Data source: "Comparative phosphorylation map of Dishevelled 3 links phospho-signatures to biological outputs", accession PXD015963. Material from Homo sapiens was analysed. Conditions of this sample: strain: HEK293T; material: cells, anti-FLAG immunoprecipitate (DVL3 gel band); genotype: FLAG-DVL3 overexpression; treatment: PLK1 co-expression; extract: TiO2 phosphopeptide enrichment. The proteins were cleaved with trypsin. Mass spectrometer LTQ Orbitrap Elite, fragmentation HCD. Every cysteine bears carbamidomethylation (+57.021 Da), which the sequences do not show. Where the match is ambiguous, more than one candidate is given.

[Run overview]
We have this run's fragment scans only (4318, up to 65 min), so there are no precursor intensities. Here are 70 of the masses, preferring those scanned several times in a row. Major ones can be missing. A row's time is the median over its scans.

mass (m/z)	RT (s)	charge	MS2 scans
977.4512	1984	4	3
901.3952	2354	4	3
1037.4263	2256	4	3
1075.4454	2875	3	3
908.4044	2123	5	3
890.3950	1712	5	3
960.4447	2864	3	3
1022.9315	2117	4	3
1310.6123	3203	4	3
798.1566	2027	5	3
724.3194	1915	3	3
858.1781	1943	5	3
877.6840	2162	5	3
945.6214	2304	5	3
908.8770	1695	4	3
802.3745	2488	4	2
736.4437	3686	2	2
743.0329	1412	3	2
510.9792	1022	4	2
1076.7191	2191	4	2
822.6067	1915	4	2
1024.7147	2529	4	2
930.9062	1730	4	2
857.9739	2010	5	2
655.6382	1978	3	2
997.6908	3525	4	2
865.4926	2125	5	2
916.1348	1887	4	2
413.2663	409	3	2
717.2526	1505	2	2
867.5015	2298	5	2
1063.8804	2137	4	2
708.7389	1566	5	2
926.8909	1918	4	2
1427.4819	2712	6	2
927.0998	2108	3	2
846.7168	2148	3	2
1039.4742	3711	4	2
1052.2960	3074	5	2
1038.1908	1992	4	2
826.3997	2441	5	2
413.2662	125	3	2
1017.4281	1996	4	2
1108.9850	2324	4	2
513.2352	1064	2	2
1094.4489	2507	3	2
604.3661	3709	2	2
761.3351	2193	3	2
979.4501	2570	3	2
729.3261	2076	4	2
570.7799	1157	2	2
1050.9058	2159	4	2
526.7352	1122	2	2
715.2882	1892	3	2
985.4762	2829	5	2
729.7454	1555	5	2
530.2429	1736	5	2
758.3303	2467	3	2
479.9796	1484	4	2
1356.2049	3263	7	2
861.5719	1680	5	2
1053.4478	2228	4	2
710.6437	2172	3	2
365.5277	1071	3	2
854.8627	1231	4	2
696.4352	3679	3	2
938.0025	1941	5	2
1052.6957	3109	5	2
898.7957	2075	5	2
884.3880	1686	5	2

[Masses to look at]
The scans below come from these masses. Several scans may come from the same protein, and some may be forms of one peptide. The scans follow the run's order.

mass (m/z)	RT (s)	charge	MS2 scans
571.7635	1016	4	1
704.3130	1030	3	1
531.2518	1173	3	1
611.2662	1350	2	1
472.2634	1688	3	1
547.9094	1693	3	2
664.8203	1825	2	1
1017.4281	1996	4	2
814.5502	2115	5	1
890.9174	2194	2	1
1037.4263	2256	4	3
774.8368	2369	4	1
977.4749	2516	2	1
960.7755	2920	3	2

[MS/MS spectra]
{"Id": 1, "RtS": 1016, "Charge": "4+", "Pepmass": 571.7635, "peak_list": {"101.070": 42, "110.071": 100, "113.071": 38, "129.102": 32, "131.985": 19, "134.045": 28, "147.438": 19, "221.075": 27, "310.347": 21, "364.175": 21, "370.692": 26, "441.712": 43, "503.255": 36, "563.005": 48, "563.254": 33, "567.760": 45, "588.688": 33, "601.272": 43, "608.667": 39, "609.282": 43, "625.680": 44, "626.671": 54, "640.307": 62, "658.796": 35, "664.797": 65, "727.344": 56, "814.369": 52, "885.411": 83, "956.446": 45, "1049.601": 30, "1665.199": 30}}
Proposed sequence: SGTRHTQNSSSGQAASSHEQAR (probable, 90%)
What each peak is:
y4+	503.255
y6+	727.344
y6++	364.175
y7+	814.369
y8+	885.411
y9+	956.446
b6+	640.307
b8++	441.712
b13++	664.797
b11-H2O++	563.254
Q immonium	101.070
H immonium	110.071

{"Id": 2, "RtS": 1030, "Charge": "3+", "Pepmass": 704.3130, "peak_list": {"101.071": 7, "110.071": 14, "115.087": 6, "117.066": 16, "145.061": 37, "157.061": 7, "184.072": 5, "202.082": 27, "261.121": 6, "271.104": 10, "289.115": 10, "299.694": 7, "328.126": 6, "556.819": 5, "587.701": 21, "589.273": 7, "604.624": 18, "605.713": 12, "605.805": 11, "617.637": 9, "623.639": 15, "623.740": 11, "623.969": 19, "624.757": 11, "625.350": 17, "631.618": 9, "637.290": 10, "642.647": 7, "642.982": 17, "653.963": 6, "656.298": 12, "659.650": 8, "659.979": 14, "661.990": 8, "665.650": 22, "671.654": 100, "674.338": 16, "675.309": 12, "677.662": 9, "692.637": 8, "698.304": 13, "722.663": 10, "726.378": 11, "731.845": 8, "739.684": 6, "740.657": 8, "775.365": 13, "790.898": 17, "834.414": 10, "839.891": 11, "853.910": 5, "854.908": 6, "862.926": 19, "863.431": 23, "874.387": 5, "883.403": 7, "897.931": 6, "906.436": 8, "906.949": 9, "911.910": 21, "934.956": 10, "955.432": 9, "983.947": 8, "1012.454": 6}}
Proposed sequence: SGGSGSESDHTTRSS(ph)LRGPR (outside chance, 35%) / SGGSGSESDHT(ph)TRSSLRGPR (outside chance, 25%) / SGGSGSESDHTTRS(ph)SLRGPR (outside chance, 20%) / SGGSGSESDHTT(ph)RSSLRGPR (outside chance, 20%)
The doubt is over which residue is modified.
What each peak is, taking the likeliest candidate:
y5++	299.694
y10++	605.805
y11++	674.338
y12++	731.845
y13++	775.365
y14++	839.891
y15++	883.403
y16++	911.910
y17++	955.432
y17+++	637.290
y18++	983.947
y18+++	656.298
y19++	1012.454
y19+++	675.309
b2+	145.061
b3+	202.082
b4+	289.115
y10-H3PO4++	556.819
y11-H3PO4++	625.350
y13-H3PO4++	726.378
y14-H3PO4++	790.898
y15-H2O++	874.387
y16-H3PO4++	862.926
y17-H3PO4++	906.436
y18-H3PO4++	934.956
b3-H2O+	184.072
b4-H2O+	271.104
b5-H2O+	328.126
a2+	117.066
a4+	261.121
p-H3PO4+++	671.654
p-H2O+++	698.304
H immonium	110.071
y16-H3PO4++ isotope	863.431

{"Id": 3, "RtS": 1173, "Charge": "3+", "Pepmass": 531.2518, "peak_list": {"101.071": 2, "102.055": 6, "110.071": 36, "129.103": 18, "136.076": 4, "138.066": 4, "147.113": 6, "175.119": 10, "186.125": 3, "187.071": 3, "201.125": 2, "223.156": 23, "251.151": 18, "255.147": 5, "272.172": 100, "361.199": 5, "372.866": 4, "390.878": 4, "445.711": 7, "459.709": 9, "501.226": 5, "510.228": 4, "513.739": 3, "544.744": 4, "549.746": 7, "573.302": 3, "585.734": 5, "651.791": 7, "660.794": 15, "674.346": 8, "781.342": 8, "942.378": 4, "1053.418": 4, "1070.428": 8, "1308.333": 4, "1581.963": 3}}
Proposed sequence: HLQTGEN(deam)HTSVDPR (favoured, 75%)
What each peak is:
y1+	175.119
y2+	272.172
y5+	573.302
y6+	674.346
b2+	251.151
b7+	781.342
b8++	459.709
b9++	510.228
b12++	660.794
y2-NH3+	255.147
b3-H2O+	361.199
b9-H2O++	501.226
b10-H2O++	544.744
b12-H2O++	651.791
a2+	223.156
int. GE	187.071
Q immonium	101.071
E immonium	102.055
H immonium	110.071

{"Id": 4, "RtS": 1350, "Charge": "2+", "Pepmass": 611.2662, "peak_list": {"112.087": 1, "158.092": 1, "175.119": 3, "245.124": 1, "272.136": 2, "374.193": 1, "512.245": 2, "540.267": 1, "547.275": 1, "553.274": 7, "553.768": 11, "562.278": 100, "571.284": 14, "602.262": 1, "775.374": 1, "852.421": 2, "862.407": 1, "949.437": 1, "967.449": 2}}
Proposed sequence: RDS(ph)LGTYSSR (uncertain, 60%) / RDSLGT(ph)YSSR (outside chance, 35%)
The doubt is over which residue is modified.
What each peak is, taking the likeliest candidate:
y1+	175.119
y4+	512.245
b2+	272.136
y1-NH3+	158.092
y2-NH3+	245.124
y8-H3PO4+	852.421
y9-H3PO4+	967.449
b7-H3PO4+	775.374
b8-H3PO4+	862.407
b9-H3PO4+	949.437
p-H3PO4++	562.278
p-H2O++	602.262
R-NH3 immonium	112.087

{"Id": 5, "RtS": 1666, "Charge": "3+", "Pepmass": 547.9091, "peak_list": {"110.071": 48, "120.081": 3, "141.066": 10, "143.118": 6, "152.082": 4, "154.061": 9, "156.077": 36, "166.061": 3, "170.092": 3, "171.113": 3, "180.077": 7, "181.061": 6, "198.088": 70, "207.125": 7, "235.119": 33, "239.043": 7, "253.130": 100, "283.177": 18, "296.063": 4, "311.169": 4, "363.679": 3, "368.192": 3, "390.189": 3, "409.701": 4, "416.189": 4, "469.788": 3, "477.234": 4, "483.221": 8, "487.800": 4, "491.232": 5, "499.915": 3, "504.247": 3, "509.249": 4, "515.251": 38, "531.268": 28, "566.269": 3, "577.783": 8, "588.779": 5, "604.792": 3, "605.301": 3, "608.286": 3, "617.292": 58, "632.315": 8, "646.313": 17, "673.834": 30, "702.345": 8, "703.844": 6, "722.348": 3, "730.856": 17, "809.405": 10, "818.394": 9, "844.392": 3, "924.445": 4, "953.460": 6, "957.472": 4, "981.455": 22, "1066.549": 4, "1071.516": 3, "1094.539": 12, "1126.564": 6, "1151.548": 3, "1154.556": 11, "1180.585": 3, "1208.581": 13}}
Proposed sequence: T(ph)GGIGDSRPPSFHPH (secure, 99%)
What each peak is:
y1+	156.077
y2+	253.130
y3+	390.189
y7+	818.394
y7++	409.701
y9++	531.268
y10++	588.779
y11++	617.292
y12++	673.834
y13++	702.345
y14++	730.856
b2+	239.043
b3+	296.063
y2-H2O+	235.119
y8-NH3+	957.472
y11-H2O++	608.286
y14-NH3++	722.348
b2-H3PO4+	141.066
b3-H3PO4+	198.088
b4-H3PO4+	311.169
b5-H3PO4+	368.192
b6-H3PO4+	483.221
b8-H3PO4++	363.679
b11-H3PO4++	504.247
b12-H3PO4+	1154.556
b12-H3PO4++	577.783
b13-H3PO4++	646.313
p-H3PO4+++	515.251
int. GI-CO	143.118
int. GI	171.113
int. GDSR	416.189
int. PPSFH	566.269
H immonium	110.071
F immonium	120.081

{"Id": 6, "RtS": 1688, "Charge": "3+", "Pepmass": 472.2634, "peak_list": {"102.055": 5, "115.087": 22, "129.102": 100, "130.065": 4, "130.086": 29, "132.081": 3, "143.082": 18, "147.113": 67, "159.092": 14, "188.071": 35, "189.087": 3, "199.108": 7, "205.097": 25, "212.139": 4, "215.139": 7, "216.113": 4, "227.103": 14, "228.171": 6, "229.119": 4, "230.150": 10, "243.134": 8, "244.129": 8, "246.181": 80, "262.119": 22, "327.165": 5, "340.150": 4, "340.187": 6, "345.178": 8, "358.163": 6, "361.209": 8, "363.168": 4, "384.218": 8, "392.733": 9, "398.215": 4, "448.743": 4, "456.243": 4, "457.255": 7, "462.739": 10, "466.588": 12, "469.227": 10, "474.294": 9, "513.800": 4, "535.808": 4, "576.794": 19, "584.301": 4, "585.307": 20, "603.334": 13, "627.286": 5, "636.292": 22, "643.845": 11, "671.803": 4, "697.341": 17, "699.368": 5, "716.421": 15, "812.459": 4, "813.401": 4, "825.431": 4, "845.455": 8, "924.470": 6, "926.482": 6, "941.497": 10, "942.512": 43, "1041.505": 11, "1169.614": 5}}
Proposed sequence: KDTKPELEIDVK (secure, 99%)
What each peak is:
y1+	147.113
y2+	246.181
y3+	361.209
y4+	474.294
y5+	603.334
y6+	716.421
y7+	845.455
y8+	942.512
y9++	535.808
y11++	643.845
b2+	244.129
b3+	345.178
b6+	699.368
b7+	812.459
b8+	941.497
b10+	1169.614
b10++	585.307
y1-H2O+	129.102
y1-NH3+	130.086
y2-H2O+	228.171
b2-NH3+	227.103
b3-H2O+	327.165
b4-NH3+	456.243
b7-NH3++	398.215
b8-NH3+	924.470
b8-NH3++	462.739
b10-NH3++	576.794
p-NH3+++	466.588
int. TK-H2O	212.139
int. EL-CO	215.139
int. ID	229.119
int. TK	230.150
int. EL	243.134
int. EID-H2O	340.150
int. PEL	340.187
int. EID	358.163
int. PELE	469.227
int. PELEID	697.341
E immonium	102.055

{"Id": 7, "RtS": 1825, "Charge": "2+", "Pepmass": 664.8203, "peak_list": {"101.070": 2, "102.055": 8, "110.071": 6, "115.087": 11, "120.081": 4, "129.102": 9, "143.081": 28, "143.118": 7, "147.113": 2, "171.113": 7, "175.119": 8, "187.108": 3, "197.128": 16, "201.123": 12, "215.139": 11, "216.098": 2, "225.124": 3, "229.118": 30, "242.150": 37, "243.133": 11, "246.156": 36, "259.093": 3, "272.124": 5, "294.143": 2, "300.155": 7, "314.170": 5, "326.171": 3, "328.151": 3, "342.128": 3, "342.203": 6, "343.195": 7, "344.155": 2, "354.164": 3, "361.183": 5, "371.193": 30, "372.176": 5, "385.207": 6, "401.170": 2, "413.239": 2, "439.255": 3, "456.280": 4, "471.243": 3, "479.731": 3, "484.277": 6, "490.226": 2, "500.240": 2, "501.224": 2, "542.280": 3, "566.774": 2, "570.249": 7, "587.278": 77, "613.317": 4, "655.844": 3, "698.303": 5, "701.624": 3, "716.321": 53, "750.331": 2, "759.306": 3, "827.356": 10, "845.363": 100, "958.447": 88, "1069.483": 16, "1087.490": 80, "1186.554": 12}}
Proposed sequence: AAVELEEPEDAR (secure, 99%)
What each peak is:
y1+	175.119
y2+	246.156
y3+	361.183
y4+	490.226
y5+	587.278
y6+	716.321
y7+	845.363
y8+	958.447
y8++	479.731
y9+	1087.490
y10+	1186.554
b2+	143.081
b3+	242.150
b4+	371.193
b5+	484.277
b6+	613.317
y3-NH3+	344.155
y5-NH3+	570.249
y7-H2O+	827.356
y9-H2O+	1069.483
a2+	115.087
a4+	343.195
a5+	456.280
int. AV-CO	143.118
int. AV	171.113
int. VE-CO	201.123
int. EL-CO	215.139
int. EL-H2O	225.124
int. VE	229.118
int. EL	243.133
int. EE	259.093
int. AVE	300.155
int. PED	342.128
int. VEL	342.203
int. ELE-H2O	354.164
int. ELE	372.176
int. AVEL	413.239
int. VELE	471.243
E immonium	102.055

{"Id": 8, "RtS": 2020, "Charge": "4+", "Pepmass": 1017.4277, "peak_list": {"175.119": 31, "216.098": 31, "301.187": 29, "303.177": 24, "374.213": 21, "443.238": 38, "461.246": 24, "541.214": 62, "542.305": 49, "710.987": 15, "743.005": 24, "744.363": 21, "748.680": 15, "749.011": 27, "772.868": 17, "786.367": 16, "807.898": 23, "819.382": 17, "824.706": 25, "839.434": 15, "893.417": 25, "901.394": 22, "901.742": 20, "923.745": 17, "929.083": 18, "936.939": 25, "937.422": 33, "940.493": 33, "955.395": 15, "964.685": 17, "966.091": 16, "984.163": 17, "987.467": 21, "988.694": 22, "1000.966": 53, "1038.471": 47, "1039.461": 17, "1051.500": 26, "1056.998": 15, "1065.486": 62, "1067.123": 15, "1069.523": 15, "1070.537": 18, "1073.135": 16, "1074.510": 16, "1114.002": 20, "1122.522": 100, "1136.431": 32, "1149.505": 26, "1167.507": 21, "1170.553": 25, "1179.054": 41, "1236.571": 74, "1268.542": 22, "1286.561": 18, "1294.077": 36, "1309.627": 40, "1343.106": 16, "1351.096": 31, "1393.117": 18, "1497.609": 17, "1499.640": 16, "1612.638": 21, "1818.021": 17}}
Proposed sequence: TGGIGDSRPPSFHPHAGGGSQENLDNDTETDS(ph)LVS(ph)AQR (probable, 85%) / TGGIGDSRPPSFHPHAGGGSQENLDNDTET(ph)DSLVS(ph)AQR (outside chance, 5%)
The doubt is over which residue is modified.
What each peak is, taking the likeliest candidate:
y1+	175.119
y2+	303.177
y3+	374.213
y4+	541.214
y9+	1136.431
b3+	216.098
b8+	744.363
b13+	1309.627
b16++	807.898
b19++	893.417
b20++	936.939
b21++	1000.966
b22++	1065.486
b23++	1122.522
b23+++	748.680
b24++	1179.054
b24+++	786.367
b25++	1236.571
b25+++	824.706
b27++	1351.096
y4-H3PO4+	443.238
y5-H3PO4+	542.305
y8-H3PO4+	937.422
y9-H3PO4+	1038.471
y10-H3PO4+	1167.507
y11-H3PO4+	1268.542
y13-H3PO4+	1497.609
y14-H3PO4+	1612.638
b22-NH3++	1056.998
b23-NH3++	1114.002
b24-NH3++	1170.553
b28-NH3++	1393.117
b23+++ isotope	749.011

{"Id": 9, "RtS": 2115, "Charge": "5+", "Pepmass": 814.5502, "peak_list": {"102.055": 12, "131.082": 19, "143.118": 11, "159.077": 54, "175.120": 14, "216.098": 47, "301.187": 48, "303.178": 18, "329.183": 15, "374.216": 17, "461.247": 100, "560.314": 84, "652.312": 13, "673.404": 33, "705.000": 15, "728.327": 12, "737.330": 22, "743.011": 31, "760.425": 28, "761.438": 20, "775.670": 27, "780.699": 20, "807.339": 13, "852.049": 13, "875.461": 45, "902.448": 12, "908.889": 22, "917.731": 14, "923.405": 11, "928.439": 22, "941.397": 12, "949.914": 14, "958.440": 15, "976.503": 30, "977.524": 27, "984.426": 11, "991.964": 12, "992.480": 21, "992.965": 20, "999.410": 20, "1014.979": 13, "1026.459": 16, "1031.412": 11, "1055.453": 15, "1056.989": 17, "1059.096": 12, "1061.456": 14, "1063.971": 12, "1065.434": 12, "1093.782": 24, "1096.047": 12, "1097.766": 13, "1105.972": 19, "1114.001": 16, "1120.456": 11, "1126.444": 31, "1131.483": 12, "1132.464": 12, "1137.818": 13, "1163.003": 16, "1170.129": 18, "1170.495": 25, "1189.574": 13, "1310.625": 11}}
Proposed sequence: TGGIGDS(ph)RPPSFHPHAGGGSQENLDNDT(ph)ETDSLVSAQR at M+2 (outside chance, 30%) / TGGIGDSRPPS(ph)FHPHAGGGSQENLDNDT(ph)ETDSLVSAQR at M+2 (outside chance, 25%) / TGGIGDSRPPSFHPHAGGGS(ph)QENLDNDT(ph)ETDSLVSAQR at M+2 (outside chance, 20%)
The doubt is over which residue is modified.
What each peak is, taking the likeliest candidate:
y1+	175.120
y2+	303.178
y3+	374.216
y4+	461.247
y5+	560.314
y6+	673.404
y7+	760.425
y8+	875.461
y9+	976.503
b2+	159.077
b3+	216.098
b4+	329.183
y12-H3PO4++	652.312
b21-H3PO4++	991.964
a2+	131.082
a4+	301.187
E immonium	102.055

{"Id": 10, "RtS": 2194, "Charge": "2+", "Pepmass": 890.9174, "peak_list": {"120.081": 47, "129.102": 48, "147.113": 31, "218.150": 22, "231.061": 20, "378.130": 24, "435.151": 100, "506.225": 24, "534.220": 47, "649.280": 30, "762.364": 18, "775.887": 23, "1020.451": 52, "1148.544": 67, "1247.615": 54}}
Proposed sequence: DDFGVVKEEISDDNAK (secure, 99%)
What each peak is:
y1+	147.113
y2+	218.150
y6+	649.280
y7+	762.364
y9+	1020.451
y10+	1148.544
y11+	1247.615
y14++	775.887
b2+	231.061
b3+	378.130
b4+	435.151
b5+	534.220
y1-H2O+	129.102
a5+	506.225
F immonium	120.081

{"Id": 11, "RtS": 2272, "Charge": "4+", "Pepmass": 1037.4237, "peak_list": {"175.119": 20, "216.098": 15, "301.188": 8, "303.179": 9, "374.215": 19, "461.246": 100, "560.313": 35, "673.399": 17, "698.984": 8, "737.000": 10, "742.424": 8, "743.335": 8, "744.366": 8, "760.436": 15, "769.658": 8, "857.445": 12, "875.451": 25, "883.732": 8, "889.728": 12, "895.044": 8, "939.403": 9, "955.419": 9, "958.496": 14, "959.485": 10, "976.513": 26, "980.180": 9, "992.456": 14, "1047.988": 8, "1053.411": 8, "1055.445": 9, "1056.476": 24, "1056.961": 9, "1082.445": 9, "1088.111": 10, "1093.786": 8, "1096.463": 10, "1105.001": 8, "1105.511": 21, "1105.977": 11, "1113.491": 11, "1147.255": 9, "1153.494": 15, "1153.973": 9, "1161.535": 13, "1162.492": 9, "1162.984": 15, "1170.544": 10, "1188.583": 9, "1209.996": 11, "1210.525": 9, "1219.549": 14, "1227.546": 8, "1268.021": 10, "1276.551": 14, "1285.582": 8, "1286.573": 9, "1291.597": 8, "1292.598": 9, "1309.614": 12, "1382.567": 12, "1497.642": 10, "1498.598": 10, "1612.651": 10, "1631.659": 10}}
Proposed sequence: unassigned

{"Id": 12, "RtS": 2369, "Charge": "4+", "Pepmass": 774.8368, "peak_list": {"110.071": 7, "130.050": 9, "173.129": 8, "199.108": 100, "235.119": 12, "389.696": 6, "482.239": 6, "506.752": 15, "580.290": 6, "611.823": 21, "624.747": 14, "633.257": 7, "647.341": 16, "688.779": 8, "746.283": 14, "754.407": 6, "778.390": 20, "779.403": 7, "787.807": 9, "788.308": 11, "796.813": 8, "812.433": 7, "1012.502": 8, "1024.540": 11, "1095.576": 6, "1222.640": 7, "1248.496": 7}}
Proposed sequence: unassigned

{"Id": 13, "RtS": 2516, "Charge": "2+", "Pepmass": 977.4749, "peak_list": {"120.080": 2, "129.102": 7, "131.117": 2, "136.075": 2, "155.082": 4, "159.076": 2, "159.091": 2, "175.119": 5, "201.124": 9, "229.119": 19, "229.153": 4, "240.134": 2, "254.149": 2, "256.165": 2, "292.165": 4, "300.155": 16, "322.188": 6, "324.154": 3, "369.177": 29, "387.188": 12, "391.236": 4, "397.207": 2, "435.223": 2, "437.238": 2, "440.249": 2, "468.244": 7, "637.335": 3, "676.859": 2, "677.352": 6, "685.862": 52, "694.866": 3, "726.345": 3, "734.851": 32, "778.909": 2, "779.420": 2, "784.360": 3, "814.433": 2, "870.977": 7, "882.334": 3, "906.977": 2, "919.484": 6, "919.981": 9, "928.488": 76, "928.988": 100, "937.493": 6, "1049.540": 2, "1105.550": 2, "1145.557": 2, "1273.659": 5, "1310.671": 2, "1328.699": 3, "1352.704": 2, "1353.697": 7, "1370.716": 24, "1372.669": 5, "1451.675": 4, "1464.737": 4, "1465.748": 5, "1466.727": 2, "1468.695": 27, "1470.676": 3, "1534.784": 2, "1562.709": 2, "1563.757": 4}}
Proposed sequence: DLASVPPELTASRQS(ph)FR (favoured, 65%) / DLASVPPELTAS(ph)RQSFR (outside chance, 20%) / DLASVPPELT(ph)ASRQSFR (outside chance, 10%)
The doubt is over which residue is modified.
What each peak is, taking the likeliest candidate:
y1+	175.119
y2+	322.188
y9+	1145.557
y12+	1468.695
y12++	734.851
b2+	229.119
b3+	300.155
b4+	387.188
y11-H3PO4+	1273.659
y11-H3PO4++	637.335
y12-H3PO4+	1370.716
y12-NH3+	1451.675
y12-H3PO4++	685.862
y12-NH3++	726.345
y14-H3PO4++	778.909
y15-H3PO4++	814.433
y16-H3PO4++	870.977
b4-H2O+	369.177
b5-H2O+	468.244
b15-H3PO4+	1534.784
a2+	201.124
p-H3PO4++	928.488
int. AS	159.076
int. PPE	324.154
int. PPEL	437.238
F immonium	120.080
p-H3PO4++ isotope	928.988

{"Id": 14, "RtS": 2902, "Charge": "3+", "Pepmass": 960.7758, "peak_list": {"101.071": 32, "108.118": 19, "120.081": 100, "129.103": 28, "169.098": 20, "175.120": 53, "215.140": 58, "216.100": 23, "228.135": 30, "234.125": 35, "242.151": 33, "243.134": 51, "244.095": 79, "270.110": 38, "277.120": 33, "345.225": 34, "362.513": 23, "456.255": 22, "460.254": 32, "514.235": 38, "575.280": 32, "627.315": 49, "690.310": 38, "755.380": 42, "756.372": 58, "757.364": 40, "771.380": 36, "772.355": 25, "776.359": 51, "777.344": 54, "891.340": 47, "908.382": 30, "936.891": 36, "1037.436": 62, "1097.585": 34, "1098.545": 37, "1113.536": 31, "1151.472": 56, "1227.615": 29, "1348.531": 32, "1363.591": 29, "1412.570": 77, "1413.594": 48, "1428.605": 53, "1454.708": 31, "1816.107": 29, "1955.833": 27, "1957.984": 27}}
Proposed sequence: IEPGDM(ox)LLQVNEINFENMSN(deam)DDAVR (probable, 85%) / IEP(ox)GDMLLQVNEINFENMSN(deam)DDAVR (outside chance, 5%)
The doubt is over which residue is modified.
What each peak is, taking the likeliest candidate:
y1+	175.120
y3+	345.225
y4+	460.254
y5+	575.280
y6+	690.310
y7+	777.344
y8+	908.382
y10+	1151.472
y12+	1412.570
b2+	243.134
b7+	772.355
a2+	215.140
int. PGD	270.110
Q immonium	101.071
F immonium	120.081

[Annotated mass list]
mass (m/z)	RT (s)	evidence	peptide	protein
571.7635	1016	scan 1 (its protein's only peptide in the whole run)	SGTRHTQNSSSGQAASSHEQAR	FLG, a contaminant (rests on one peptide)
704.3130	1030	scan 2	SGGSGSESDHTTRSS(ph)LRGPR (site uncertain)	DVL3
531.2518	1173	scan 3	HLQTGEN(deam)HTSVDPR (uncertain)	PRPF6, if the peptide is right
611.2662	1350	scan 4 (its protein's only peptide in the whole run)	RDS(ph)LGTYSSR (site uncertain)	TNKS1BP1 (rests on one peptide)
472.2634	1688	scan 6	KDTKPELEIDVK	NBN
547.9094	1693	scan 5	T(ph)GGIGDSRPPSFHPH	DVL3
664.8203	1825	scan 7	AAVELEEPEDAR	PRPF6
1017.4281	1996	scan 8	TGGIGDSRPPSFHPHAGGGSQENLDNDTETDS(ph)LVS(ph)AQR (site uncertain)	DVL3
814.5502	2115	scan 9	TGGIGDS(ph)RPPSFHPHAGGGSQENLDNDT(ph)ETDSLVSAQR at M+2 (only a guess)	DVL3, if the peptide is right
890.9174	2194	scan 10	DDFGVVKEEISDDNAK	DVL3
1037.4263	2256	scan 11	no label	-
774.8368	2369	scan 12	no label	-
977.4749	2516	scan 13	DLASVPPELTASRQS(ph)FR (site uncertain)	DVL3
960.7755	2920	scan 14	IEPGDM(ox)LLQVNEINFENMSN(deam)DDAVR (site uncertain)	DVL3

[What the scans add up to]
- Scans 2, 5, 8, 10, 13 and 14: 6 peptides of Segment polarity protein dishevelled homolog DVL-3 (DVL3, Q92997). These scans cover residues 51-66, 106-143, 293-317, 598-617 and 686-702 of its 716 residues. Scan 9 may belong here too.